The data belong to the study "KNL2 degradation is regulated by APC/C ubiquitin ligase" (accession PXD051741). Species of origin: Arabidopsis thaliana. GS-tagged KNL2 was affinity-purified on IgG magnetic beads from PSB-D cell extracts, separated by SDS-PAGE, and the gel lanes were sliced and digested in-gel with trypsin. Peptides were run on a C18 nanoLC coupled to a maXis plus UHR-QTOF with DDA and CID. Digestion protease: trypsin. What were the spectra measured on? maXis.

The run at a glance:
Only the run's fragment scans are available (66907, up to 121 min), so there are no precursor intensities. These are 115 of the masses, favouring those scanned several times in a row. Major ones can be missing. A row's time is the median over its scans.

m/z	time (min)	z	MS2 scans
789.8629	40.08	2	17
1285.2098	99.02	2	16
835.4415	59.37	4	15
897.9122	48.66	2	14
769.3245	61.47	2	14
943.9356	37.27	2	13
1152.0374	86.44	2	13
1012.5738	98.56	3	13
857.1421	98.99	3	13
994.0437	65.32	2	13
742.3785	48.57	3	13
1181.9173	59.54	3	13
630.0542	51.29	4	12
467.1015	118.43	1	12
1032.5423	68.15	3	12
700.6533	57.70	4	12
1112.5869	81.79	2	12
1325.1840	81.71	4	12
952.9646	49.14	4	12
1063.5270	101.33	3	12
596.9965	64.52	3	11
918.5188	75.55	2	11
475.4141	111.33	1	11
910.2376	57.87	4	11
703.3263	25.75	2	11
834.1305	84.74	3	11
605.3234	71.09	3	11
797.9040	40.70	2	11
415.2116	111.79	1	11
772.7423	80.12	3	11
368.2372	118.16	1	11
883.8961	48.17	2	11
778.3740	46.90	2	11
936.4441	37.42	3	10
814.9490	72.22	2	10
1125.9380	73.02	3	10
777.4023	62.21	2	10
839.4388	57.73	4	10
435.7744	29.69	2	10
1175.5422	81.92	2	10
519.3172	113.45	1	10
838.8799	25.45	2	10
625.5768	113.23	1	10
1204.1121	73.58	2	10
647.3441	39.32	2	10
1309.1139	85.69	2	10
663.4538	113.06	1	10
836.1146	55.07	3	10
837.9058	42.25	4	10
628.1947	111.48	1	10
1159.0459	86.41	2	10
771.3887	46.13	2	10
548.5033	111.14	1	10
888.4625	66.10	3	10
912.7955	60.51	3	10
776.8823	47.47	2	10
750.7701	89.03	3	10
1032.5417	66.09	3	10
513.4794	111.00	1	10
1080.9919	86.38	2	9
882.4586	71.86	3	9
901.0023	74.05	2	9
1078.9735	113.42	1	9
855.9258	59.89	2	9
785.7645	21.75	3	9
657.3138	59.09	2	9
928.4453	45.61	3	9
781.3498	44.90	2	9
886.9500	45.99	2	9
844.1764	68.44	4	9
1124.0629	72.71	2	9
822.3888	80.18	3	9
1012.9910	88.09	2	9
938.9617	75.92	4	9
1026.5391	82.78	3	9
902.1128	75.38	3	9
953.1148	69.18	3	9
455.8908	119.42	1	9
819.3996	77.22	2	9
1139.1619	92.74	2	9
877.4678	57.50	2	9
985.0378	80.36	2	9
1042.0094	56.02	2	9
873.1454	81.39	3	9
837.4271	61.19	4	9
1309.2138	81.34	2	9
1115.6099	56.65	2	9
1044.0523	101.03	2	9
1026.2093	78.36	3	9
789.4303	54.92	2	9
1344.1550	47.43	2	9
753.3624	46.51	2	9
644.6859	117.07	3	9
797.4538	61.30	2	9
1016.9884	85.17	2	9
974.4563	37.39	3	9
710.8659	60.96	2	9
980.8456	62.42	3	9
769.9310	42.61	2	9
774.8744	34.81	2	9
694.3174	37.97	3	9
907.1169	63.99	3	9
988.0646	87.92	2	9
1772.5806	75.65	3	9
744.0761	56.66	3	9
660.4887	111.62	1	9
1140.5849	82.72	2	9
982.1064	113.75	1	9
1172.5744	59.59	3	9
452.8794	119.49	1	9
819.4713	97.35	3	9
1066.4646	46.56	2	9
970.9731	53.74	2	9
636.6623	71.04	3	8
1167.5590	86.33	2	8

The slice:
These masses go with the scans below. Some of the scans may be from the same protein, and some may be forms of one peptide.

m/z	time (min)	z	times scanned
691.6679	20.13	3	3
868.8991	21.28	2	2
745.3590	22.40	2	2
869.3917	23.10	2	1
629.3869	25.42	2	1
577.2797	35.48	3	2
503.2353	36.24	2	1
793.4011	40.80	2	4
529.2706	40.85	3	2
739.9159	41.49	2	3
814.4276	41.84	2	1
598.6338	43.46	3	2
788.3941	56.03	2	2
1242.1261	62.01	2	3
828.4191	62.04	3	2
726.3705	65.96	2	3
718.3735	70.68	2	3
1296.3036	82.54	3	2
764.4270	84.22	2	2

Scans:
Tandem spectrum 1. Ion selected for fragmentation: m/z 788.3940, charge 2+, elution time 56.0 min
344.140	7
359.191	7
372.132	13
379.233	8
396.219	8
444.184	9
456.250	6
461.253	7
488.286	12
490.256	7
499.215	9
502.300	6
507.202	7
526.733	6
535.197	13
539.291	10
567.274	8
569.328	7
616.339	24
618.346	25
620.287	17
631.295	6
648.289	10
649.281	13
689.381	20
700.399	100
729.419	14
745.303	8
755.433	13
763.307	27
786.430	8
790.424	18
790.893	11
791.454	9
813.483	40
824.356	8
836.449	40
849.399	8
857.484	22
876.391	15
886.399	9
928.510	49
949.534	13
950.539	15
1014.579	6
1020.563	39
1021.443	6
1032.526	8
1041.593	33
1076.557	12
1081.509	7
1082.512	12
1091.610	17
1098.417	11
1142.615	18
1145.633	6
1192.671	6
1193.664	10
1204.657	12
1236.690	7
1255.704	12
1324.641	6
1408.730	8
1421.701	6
Annotated peaks: 344.140 is a4, 372.132 is b4, 456.250 is y8-NH3(2+), 502.300 is y4, 507.202 is a5, 535.197 is b5, 700.399 is y6, 745.303 is b7-H2O, 763.307 is b7, 813.483 is y7, 876.391 is b8, 928.510 is y8, 1041.593 is y9, 1204.657 is y10, 1421.701 is y12
Sequence: PGGC(cam)YLDIPTDVLR (prob. 99%)
From: 2-hydroxyacyl-CoA lyase (HACL, Q9LF46)

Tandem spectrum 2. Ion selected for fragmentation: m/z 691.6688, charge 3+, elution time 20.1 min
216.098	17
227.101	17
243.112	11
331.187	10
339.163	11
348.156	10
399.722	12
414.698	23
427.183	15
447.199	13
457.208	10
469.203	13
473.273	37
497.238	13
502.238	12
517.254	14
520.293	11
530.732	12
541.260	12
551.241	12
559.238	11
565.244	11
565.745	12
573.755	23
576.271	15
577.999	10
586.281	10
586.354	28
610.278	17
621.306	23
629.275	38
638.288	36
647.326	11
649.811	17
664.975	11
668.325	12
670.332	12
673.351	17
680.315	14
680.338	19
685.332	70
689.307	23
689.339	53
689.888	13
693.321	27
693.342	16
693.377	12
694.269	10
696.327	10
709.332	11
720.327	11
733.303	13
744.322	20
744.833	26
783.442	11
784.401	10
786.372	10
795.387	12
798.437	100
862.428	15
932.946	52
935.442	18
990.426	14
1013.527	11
Annotated peaks: 399.722 is y8(2+), 457.208 is b9(2+), 473.273 is y5, 530.732 is b10(2+), 565.244 is b11-H2O(2+), 565.745 is b11-NH3(2+), 586.354 is y6, 629.275 is b12-H2O(2+), 638.288 is b12(2+), 744.322 is b14(2+), 798.437 is y8, 932.946 is y18(2+), 1013.527 is y10
Sequence: AHTQHSGHGFSQPDLPAASK (prob. 90%)
From: Protein MODIFIER OF SNC1 1 (MOS1, Q9SB63)

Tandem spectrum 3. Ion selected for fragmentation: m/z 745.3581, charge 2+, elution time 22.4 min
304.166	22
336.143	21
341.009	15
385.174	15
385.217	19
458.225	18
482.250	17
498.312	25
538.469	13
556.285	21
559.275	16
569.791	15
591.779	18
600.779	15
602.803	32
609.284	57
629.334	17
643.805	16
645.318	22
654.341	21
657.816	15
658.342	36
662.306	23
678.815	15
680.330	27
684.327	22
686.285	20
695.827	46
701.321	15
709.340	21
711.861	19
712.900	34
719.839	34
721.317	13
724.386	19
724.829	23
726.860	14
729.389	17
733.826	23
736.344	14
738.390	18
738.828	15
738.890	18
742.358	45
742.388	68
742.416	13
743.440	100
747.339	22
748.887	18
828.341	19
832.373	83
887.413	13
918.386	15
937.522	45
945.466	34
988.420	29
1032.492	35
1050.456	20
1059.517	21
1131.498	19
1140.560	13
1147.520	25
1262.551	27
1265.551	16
Annotated peaks: 458.225 is b4, 658.342 is b6, 695.827 is y13(2+), 832.373 is y8, 887.413 is b9, 945.466 is y9, 1032.492 is y10, 1147.520 is y11, 1262.551 is y12
Sequence: VKDDSIGGDAVEER (prob. 99%)
From: Protein MOS2 (MOS2, Q9C801)

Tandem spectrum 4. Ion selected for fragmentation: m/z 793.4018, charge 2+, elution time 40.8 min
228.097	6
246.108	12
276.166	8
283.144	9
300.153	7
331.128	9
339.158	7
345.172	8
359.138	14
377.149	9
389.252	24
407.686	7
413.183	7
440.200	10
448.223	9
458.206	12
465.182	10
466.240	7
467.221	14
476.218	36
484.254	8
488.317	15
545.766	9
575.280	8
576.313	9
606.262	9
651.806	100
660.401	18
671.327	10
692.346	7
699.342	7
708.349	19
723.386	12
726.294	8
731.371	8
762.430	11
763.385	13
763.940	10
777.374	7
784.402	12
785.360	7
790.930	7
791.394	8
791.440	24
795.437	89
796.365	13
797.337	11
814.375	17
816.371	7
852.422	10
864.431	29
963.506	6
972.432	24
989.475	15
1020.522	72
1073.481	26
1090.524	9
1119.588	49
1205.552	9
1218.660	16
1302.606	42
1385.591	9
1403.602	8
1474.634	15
Annotated peaks: 545.766 is y10(2+), 576.313 is y6, 651.806 is y12(2+), 699.342 is y13-H2O(2+), 708.349 is y13(2+), 784.402 is precursor-H2O(2+), 852.422 is y8, 989.475 is y9, 1090.524 is y10, 1205.552 is y11, 1302.606 is y12
Sequence: GLLPDTHEFSATAAR (prob. 99%)
From: 2-hydroxyacyl-CoA lyase (HACL, Q9LF46)

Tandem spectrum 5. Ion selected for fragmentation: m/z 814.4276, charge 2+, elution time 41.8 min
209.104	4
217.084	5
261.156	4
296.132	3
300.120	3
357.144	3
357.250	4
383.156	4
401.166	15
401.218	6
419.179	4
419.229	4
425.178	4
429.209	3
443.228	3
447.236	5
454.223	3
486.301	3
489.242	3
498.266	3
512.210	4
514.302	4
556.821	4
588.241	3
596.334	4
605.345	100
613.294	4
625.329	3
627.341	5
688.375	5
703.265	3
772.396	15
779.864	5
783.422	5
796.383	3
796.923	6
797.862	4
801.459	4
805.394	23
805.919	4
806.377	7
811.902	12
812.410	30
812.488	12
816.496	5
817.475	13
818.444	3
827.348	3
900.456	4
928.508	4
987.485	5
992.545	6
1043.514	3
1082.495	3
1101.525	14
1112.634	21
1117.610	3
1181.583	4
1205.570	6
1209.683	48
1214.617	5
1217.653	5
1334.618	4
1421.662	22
Annotated peaks: 217.084 is b2, 300.120 is b3-H2O, 401.166 is b4-H2O, 419.179 is b4, 556.821 is y11(2+), 596.334 is y12-H2O(2+), 605.345 is y12(2+), 613.294 is b6, 805.919 is precursor-NH3(2+), 1112.634 is y11, 1209.683 is y12
Sequence: SETTPPSIDGNVLVAK (prob. 90%)
From: 2-hydroxyacyl-CoA lyase (HACL, Q9LF46)

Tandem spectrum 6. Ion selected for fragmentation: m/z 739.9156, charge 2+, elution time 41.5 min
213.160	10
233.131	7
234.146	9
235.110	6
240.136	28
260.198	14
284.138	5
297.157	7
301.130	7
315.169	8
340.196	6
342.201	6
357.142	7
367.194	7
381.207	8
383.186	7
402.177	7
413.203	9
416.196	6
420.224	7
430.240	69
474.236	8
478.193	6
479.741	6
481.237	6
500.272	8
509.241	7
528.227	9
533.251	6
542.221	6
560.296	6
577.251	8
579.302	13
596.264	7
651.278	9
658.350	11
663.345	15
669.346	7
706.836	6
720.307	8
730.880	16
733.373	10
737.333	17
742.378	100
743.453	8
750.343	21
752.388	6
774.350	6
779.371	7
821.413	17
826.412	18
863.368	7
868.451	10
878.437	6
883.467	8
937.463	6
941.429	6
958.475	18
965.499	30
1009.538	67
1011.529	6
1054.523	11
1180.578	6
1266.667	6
Annotated peaks: 213.160 is b2, 260.198 is y2, 342.201 is b3, 658.350 is b12-NH3(2+), 1009.538 is y9, 1266.667 is y11
Sequence: IVEKPGSDFFVIK (prob. 90%)
From: Protein MOS2 (MOS2, Q9C801)

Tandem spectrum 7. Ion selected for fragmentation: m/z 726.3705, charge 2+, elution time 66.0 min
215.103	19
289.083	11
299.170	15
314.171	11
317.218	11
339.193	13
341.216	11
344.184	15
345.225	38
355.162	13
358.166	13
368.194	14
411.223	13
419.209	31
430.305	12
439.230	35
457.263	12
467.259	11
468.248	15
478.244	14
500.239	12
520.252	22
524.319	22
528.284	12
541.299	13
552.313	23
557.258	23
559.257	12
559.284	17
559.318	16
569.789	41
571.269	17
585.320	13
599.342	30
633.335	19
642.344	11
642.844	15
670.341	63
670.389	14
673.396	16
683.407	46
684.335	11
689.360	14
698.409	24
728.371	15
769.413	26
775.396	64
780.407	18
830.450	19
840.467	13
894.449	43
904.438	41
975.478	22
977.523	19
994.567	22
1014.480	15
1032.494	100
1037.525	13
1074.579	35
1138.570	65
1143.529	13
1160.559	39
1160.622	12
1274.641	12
Annotated peaks: 215.103 is b2, 314.171 is b3, 411.223 is b4, 419.209 is y3, 520.252 is y4, 569.789 is y9(2+), 633.335 is y5, 780.407 is y6, 830.450 is y7-CH4SO, 894.449 is y7, 977.523 is y8-CH4SO, 1074.579 is y9-CH4SO, 1138.570 is y9
Sequence: DVVPFNFLTPM(ox)R (prob. 99%)
From: 2-hydroxyacyl-CoA lyase (HACL, Q9LF46)

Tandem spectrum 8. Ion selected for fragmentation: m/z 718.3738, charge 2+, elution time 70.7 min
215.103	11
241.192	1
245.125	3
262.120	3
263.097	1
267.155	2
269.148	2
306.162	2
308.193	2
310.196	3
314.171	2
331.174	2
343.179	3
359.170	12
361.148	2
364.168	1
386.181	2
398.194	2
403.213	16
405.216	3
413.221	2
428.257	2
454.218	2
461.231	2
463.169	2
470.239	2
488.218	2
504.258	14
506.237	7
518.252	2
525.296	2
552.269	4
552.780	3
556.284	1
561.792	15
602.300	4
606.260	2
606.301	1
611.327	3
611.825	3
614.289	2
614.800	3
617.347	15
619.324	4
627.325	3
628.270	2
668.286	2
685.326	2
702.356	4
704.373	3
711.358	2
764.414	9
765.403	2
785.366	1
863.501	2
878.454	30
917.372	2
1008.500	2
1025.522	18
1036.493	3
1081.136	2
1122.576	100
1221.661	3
Against scan 7, the neutral mass is about 15.99 Da lighter. Recurring here: scan 7's b2 and b3. Shifted by that mass: scan 7's y3 to 403.213, y4 to 504.258, y5 to 617.347, y6 to 764.414, y7 to 878.454.
Annotated peaks: 215.103 is b2, 262.120 is internal FN, 306.162 is y2, 314.171 is b3, 359.170 is internal PFN, 386.181 is y3-NH3, 403.213 is y3, 504.258 is y4, 506.237 is internal PFNF, 552.780 is y9-H2O(2+), 561.792 is y9(2+), 611.327 is y10(2+), 611.825 is y10(2+)+i, 617.347 is y5, 619.324 is internal PFNFL, 764.414 is y6, 878.454 is y7, 1008.500 is y8-NH3, 1025.522 is y8, 1122.576 is y9
Sequence: DVVPFNFLTPMR (prob. 99%)
From: 2-hydroxyacyl-CoA lyase (HACL, Q9LF46)

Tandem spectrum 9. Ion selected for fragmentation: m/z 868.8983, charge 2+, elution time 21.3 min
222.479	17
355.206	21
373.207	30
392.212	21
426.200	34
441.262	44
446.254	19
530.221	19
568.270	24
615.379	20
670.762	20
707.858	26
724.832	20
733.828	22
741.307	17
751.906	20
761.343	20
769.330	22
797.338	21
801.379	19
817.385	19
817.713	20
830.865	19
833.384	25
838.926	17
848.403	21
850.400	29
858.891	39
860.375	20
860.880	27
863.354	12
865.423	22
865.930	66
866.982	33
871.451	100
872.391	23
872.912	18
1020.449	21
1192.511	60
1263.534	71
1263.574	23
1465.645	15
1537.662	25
Annotated peaks: 373.207 is b4, 392.212 is y4, 860.375 is precursor-NH3(2+), 860.880 is precursor-NH3(2+)+i, 1020.449 is y10, 1192.511 is y12, 1263.534 is y13, 1465.645 is y15
Sequence: VTATTADGNNAVDDGTSK (prob. 90%)
From: Protein MOS2 (MOS2, Q9C801)

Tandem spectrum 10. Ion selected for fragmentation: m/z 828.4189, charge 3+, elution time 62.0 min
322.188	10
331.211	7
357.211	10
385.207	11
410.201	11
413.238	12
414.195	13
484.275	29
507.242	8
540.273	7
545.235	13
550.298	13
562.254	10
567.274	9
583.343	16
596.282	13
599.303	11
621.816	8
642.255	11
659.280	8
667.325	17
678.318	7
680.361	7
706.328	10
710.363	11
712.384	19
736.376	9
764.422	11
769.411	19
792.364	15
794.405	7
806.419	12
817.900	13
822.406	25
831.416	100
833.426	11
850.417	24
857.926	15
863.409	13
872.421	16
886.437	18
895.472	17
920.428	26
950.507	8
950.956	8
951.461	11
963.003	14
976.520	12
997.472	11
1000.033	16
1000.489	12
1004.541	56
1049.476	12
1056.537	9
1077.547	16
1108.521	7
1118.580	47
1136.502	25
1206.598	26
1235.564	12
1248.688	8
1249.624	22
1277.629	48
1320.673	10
Annotated peaks: 331.211 is y3, 413.238 is b4, 484.275 is b5, 583.343 is b6, 678.318 is y6, 712.384 is b7, 769.411 is b8, 792.364 is y7, 822.406 is precursor-H2O(3+), 857.926 is y17(2+), 863.409 is y8, 886.437 is y18(2+), 920.428 is y9, 950.956 is y19(2+), 951.461 is y19(2+)+i, 1000.489 is y20(2+), 1049.476 is y10, 1136.502 is y11, 1235.564 is y12, 1248.688 is b13
Sequence: DAILAVEGPSPVVVSEGANTMDVGR (prob. 99%)
From: 2-hydroxyacyl-CoA lyase (HACL, Q9LF46)

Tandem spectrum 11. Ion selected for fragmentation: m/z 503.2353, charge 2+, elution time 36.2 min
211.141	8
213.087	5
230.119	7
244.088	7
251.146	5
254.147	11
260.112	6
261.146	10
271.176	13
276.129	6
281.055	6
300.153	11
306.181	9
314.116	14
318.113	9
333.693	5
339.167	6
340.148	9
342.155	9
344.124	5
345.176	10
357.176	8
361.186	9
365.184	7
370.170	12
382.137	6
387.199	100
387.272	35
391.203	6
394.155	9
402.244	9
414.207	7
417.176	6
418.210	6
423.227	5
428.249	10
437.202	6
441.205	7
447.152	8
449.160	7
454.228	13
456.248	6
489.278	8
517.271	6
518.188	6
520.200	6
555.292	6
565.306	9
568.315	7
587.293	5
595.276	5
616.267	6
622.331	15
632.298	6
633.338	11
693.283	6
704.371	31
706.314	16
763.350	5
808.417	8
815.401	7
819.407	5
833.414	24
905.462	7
Annotated peaks: 300.153 is b3, 339.167 is b4-H2O, 357.176 is b4, 370.170 is y3-NH3, 387.199 is y3, 417.176 is internal GFDP, 706.314 is y6, 819.407 is y7
Sequence: EGLGFDPDR (prob. 95%)
From: Protein MOS2 (MOS2, Q9C801)

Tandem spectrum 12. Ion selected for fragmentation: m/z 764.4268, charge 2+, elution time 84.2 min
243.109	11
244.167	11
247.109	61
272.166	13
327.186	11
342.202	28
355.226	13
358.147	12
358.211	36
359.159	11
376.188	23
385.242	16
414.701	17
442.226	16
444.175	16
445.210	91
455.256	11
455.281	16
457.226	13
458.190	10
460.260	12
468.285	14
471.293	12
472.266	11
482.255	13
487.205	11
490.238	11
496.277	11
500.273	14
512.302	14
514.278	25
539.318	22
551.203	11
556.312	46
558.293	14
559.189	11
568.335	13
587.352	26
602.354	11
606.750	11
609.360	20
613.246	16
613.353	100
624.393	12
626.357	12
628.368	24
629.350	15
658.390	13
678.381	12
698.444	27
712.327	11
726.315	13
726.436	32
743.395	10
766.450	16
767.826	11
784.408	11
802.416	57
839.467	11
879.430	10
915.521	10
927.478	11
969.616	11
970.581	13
Annotated peaks: 247.109 is y2, 342.202 is b3, 358.211 is internal IPF, 385.242 is internal ITGI, 445.210 is y4, 455.281 is b4, 471.293 is internal IPFL, 556.312 is internal PFLPT, 558.293 is y5, 613.353 is b6, 698.444 is a7, 726.436 is b7, 784.408 is y7-H2O, 802.416 is y7
Sequence: LVEITGIPFLPTPM (prob. 99%)
From: 2-hydroxyacyl-CoA lyase (HACL, Q9LF46)

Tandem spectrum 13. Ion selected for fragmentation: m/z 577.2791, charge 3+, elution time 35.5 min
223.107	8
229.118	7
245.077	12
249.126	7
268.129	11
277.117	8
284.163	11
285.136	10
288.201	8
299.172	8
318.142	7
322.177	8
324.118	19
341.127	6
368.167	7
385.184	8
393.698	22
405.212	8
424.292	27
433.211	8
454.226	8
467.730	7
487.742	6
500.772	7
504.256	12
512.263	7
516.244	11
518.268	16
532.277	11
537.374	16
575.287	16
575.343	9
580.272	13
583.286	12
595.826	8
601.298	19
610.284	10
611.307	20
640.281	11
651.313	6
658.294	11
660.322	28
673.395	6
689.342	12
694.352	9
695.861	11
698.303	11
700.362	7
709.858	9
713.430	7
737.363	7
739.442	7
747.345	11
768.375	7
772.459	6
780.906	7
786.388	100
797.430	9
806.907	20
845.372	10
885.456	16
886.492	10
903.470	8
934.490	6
Annotated peaks: 245.077 is b2, 324.118 is b3-H2O, 385.184 is y7-NH3(2+), 393.698 is y7(2+), 433.211 is internal PTSF, 454.226 is internal PAPTS, 504.256 is y4, 532.277 is internal PTSFV, 575.287 is y5, 601.298 is internal PAPTSF, 640.281 is internal PNAGYH, 689.342 is y6, 698.303 is b7, 786.388 is y7, 845.372 is b8, 885.456 is y8
Sequence: EDPAPTSFVPNAGYHK (prob. 90%)
From: 2-hydroxyacyl-CoA lyase (HACL, Q9LF46)

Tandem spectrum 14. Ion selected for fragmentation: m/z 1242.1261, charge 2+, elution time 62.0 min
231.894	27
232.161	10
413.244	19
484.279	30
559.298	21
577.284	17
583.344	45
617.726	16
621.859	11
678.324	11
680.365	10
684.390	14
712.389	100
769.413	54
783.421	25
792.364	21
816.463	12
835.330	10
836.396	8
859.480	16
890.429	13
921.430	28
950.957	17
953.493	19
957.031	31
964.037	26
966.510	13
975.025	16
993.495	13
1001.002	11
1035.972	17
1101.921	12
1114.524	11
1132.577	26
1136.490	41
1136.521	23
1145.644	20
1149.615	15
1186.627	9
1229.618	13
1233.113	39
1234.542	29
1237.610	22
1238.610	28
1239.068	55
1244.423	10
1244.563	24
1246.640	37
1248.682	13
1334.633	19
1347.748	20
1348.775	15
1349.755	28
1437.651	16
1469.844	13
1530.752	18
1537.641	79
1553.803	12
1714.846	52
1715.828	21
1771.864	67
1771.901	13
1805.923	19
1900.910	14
The same neutral mass as scan 10, in a different charge state and at about the same time. The peaks in common include scan 10's b6, b7, b8, b13, y6, y7, y11 and y19(2+).
Annotated peaks: 413.244 is b4, 484.279 is b5, 577.284 is y5, 583.344 is b6, 678.324 is y6, 684.390 is a7, 712.389 is b7, 769.413 is b8, 792.364 is y7, 950.957 is y19(2+), 953.493 is b10, 1136.490 is y11, 1149.615 is b12, 1233.113 is precursor-H2O(2+), 1248.682 is b13, 1334.633 is y13, 1347.748 is b14, 1530.752 is y15, 1714.846 is y17, 1771.864 is y18, 1805.923 is b19, 1900.910 is y19
Sequence: DAILAVEGPSPVVVSEGANTMDVGR (prob. 99%)
From: 2-hydroxyacyl-CoA lyase (HACL, Q9LF46)

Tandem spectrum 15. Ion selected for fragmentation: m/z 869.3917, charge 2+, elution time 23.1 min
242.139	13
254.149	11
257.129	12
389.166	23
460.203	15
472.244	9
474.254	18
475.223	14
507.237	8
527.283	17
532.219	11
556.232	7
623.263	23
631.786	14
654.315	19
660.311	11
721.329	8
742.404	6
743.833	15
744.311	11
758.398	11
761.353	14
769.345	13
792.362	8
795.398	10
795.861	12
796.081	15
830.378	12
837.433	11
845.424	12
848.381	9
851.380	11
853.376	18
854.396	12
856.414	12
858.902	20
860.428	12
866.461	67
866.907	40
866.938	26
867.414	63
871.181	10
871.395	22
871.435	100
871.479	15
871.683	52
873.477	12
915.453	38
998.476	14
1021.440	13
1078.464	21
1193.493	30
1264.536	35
Compared with scan 9, this peptide measures about 0.99 Da heavier. Shifted by that mass: scan 9's y10 to 1021.440, y12 to 1193.493, y13 to 1264.536.
Annotated peaks: 254.149 is b3-H2O, 474.254 is b5, 507.237 is y5, 527.283 is b6-H2O, 660.311 is b7, 721.329 is y7, 769.345 is y16(2+), 792.362 is y8, 1021.440 is y10, 1078.464 is y11, 1193.493 is y12, 1264.536 is y13
Sequence: VTATTADGNN(deam)AVDDGTSK (prob. 50%) / VTATTADGN(deam)NAVDDGTSK (prob. 35%)
From: Protein MOS2 (MOS2, Q9C801)

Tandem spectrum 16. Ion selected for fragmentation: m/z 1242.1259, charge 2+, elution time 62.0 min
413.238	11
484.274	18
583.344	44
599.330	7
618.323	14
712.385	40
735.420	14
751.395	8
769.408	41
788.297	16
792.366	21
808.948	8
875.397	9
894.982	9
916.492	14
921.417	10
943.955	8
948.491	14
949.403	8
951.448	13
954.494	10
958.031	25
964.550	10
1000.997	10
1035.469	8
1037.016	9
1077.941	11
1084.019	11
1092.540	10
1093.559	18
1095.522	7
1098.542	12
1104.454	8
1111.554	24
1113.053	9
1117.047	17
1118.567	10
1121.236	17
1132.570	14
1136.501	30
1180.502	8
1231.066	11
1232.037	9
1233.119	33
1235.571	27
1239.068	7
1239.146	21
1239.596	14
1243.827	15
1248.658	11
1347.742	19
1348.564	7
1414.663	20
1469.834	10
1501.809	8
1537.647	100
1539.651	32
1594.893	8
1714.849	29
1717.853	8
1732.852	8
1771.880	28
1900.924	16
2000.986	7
The same precursor as scan 14 and at about the same time. Recurring here: that scan's b7, b8, b14, y7, y11, y17, y18 and y19.
Annotated peaks: 413.238 is b4, 484.274 is b5, 583.344 is b6, 712.385 is b7, 751.395 is b8-H2O, 769.408 is b8, 792.366 is y7, 1084.019 is y22-NH3(2+), 1092.540 is y22(2+), 1136.501 is y11, 1233.119 is precursor-H2O(2+), 1235.571 is y12, 1347.742 is b14, 1714.849 is y17, 1771.880 is y18, 1900.924 is y19
Sequence: DAILAVEGPSPVVVSEGANTMDVGR (prob. 90%)
From: 2-hydroxyacyl-CoA lyase (HACL, Q9LF46)

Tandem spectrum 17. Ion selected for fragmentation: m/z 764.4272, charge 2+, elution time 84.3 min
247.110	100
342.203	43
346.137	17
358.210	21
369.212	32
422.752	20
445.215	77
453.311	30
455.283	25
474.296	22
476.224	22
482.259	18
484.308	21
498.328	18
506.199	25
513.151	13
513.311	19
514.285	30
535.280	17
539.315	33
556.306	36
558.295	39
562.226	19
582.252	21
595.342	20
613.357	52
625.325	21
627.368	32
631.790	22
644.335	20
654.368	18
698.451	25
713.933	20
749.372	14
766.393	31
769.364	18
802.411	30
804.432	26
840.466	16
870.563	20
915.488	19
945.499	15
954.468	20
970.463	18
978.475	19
The same precursor as scan 12 and at about the same time. Recurring here: scan 12's b3, b4, b6, y2, y4, y5 and y7.
Annotated peaks: 247.110 is y2, 342.203 is b3, 358.210 is internal IPF, 369.212 is internal TGIP, 445.215 is y4, 455.283 is b4, 558.295 is y5, 595.342 is b6-H2O, 613.357 is b6, 802.411 is y7, 915.488 is y8
Sequence: LVEITGIPFLPTPM (prob. 99%)
From: 2-hydroxyacyl-CoA lyase (HACL, Q9LF46)

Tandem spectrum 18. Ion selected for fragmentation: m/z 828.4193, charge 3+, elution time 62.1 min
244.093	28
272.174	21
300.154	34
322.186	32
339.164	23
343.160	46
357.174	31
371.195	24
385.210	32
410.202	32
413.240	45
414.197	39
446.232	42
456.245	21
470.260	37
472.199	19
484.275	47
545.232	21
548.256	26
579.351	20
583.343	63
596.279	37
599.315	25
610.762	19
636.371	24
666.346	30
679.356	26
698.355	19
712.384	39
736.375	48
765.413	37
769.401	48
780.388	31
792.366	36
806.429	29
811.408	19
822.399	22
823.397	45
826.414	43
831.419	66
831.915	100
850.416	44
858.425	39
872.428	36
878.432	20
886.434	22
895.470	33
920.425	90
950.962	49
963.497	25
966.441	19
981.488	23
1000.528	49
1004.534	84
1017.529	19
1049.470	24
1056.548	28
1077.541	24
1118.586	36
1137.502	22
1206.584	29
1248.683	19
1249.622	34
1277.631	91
Same neutral mass as scan 16, at another charge and at about the same time. Shared peaks include that scan's b4, b5, b6, b7, b8 and y7.
Annotated peaks: 300.154 is b3, 339.164 is internal GPSP, 357.174 is internal AVEG, 413.240 is b4, 446.232 is y4, 484.275 is b5, 579.351 is internal PSPVVV, 583.343 is b6, 712.384 is b7, 769.401 is b8, 792.366 is y7, 886.434 is y18(2+), 920.425 is y9, 950.962 is y19(2+), 1049.470 is y10, 1248.683 is b13
Sequence: DAILAVEGPSPVVVSEGANTMDVGR (prob. 90%)
From: 2-hydroxyacyl-CoA lyase (HACL, Q9LF46)

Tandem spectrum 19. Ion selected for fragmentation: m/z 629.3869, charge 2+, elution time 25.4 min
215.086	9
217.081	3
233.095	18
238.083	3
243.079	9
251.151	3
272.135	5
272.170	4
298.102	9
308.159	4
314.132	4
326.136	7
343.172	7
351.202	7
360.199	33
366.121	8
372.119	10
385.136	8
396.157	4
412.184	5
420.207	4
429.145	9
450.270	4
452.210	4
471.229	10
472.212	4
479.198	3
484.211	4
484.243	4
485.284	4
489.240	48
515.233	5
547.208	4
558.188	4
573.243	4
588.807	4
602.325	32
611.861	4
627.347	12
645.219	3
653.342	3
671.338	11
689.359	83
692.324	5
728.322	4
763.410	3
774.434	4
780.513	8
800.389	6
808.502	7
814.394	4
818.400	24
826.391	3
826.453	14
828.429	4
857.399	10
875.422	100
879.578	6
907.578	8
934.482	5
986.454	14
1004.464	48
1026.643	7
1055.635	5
Annotated peaks: 351.202 is y3, 450.270 is y4, 485.284 is b4, 780.513 is a7, 808.502 is b7, 879.578 is a8, 907.578 is b8
Sequence: KAERPLIVFGK (prob. 90%)
From: 2-hydroxyacyl-CoA lyase (HACL, Q9LF46)

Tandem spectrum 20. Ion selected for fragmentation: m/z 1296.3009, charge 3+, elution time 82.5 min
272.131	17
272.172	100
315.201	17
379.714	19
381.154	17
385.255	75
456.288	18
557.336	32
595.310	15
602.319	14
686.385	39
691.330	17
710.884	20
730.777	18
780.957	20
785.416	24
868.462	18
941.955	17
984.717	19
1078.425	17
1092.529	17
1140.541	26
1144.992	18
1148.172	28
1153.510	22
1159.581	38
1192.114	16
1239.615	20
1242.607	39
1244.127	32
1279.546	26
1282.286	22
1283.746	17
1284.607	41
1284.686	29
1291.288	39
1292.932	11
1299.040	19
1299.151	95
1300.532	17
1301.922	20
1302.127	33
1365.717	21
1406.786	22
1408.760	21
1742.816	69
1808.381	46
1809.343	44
Annotated peaks: 272.172 is y2, 385.255 is y3, 456.288 is y4, 557.336 is y5, 686.385 is y6, 868.462 is b9, 1192.114 is y21(2+), 1284.686 is y11, 1365.717 is y12-H2O
Sequence: VVDVVGPTTC(cam)DITM(ox)DETQELVQGVDQELLETALPR (prob. 60%) / none of these (prob. 40%)
From: Protein MOS2 (MOS2, Q9C801), if the peptide is right

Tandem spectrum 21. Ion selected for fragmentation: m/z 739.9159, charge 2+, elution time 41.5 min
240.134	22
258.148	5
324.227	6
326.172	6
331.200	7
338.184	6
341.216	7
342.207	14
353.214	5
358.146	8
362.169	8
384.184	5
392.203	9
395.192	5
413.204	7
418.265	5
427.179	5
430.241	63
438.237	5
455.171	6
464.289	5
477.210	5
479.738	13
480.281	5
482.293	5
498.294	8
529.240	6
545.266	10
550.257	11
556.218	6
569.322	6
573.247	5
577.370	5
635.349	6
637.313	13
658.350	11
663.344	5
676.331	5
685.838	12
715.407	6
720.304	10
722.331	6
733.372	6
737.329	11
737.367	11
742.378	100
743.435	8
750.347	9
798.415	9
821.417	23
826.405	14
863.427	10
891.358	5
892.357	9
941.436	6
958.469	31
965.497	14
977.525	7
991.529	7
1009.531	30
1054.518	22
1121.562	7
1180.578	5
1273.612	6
Annotated peaks: 342.207 is b3, 569.322 is y10(2+), 658.350 is b12-NH3(2+), 991.529 is y9-H2O, 1009.531 is y9
Sequence: IVEKPGSDFFVIK (prob. 60%) / none of these (prob. 40%)
From: Protein MOS2 (MOS2, Q9C801), if the peptide is right

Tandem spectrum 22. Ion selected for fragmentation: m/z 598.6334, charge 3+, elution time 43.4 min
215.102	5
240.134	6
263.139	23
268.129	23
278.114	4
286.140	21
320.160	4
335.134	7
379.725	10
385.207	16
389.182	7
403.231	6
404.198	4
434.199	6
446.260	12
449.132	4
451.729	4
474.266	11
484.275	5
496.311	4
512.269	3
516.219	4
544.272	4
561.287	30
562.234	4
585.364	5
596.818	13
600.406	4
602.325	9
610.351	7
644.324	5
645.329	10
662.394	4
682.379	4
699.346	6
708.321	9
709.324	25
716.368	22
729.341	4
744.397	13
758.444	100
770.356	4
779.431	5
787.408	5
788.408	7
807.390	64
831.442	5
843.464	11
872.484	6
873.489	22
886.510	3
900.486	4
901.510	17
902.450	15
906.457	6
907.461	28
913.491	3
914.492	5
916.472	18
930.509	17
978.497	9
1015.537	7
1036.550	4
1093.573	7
Annotated peaks: 335.134 is b3, 403.231 is y3, 434.199 is b4, 787.408 is y14(2+), 807.390 is y15-NH3(2+)
Sequence: YGNVSEVAALVQC(cam)VER (prob. 55%) / none of these (prob. 45%)
From: Terpenoid synthase 1 (TPS01, O23651), if the peptide is right

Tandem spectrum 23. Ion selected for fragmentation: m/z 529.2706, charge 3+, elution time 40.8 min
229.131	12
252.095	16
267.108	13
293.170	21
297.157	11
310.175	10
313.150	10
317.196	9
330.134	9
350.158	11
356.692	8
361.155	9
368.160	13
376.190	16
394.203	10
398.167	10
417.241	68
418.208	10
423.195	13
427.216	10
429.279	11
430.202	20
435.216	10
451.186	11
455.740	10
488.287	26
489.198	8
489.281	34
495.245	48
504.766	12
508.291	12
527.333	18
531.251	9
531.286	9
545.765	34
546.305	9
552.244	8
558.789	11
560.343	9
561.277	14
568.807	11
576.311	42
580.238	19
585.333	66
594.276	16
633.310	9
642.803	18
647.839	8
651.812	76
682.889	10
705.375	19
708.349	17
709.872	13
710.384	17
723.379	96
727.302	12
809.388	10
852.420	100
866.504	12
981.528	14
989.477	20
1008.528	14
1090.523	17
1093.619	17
The same neutral mass as scan 4, in a different charge state and at about the same time. Recurring here: that scan's y6, y8, y9, y10, y10(2+), y12(2+) and y13(2+).
Annotated peaks: 229.131 is y2-NH3, 267.108 is internal HE, 317.196 is y3, 418.208 is y8-NH3(2+), 427.216 is internal LPDT, 489.281 is y5, 495.245 is y9(2+), 545.765 is y10(2+), 576.311 is y6, 580.238 is internal PDTHE, 594.276 is y11-H2O(2+), 642.803 is y12-H2O(2+), 651.812 is y12(2+), 705.375 is y7-H2O, 708.349 is y13(2+), 723.379 is y7, 727.302 is internal PDTHEF, 852.420 is y8, 989.477 is y9, 1090.523 is y10
Sequence: GLLPDTHEFSATAAR (prob. 99%)
From: 2-hydroxyacyl-CoA lyase (HACL, Q9LF46)
Looks chimeric with: GKPQPPFDQVRPALPALER/4 at m/z 529.80, with 488.287 is y4, 508.291 is b5, 585.333 is y5, 866.504 is y8

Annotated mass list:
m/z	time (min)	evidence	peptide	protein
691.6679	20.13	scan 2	AHTQHSGHGFSQPDLPAASK	MOS1
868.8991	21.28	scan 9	VTATTADGNNAVDDGTSK	MOS2
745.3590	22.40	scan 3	VKDDSIGGDAVEER	MOS2
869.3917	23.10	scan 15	VTATTADGNN(deam)AVDDGTSK (site uncertain)	MOS2
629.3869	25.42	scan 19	KAERPLIVFGK	HACL
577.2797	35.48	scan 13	EDPAPTSFVPNAGYHK	HACL
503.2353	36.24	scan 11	EGLGFDPDR	MOS2
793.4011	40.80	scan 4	GLLPDTHEFSATAAR	HACL
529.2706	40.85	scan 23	GLLPDTHEFSATAAR	HACL
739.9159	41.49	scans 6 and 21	IVEKPGSDFFVIK	MOS2
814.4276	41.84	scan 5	SETTPPSIDGNVLVAK	HACL
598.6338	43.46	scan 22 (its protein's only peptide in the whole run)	YGNVSEVAALVQC(cam)VER (uncertain)	TPS01, if the peptide is right (rests on one peptide)
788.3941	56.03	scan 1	PGGC(cam)YLDIPTDVLR	HACL
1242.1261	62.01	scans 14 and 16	DAILAVEGPSPVVVSEGANTMDVGR	HACL
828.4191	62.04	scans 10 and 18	DAILAVEGPSPVVVSEGANTMDVGR	HACL
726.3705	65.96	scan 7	DVVPFNFLTPM(ox)R	HACL
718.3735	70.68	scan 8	DVVPFNFLTPMR	HACL
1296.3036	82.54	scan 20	VVDVVGPTTC(cam)DITM(ox)DETQELVQGVDQELLETALPR (uncertain)	MOS2, if the peptide is right
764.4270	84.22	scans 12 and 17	LVEITGIPFLPTPM	HACL

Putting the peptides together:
- Scans 1, 4, 5, 7, 8, 10, 12, 13, 14, 16, 17, 18, 19 and 23: 8 peptides of 2-hydroxyacyl-CoA lyase (HACL, Q9LF46). These scans cover residues 5-20, 161-174, 215-225, 239-252, 255-269, 373-384, 388-412 and 504-519 of its 572 residues.
- Scans 3, 6, 9, 11 and 15: 4 peptides of Protein MOS2 (MOS2, Q9C801). These scans cover residues 15-32, 109-122, 195-203 and 252-264 of its 462 residues. Scans 20 and 21 may belong here too.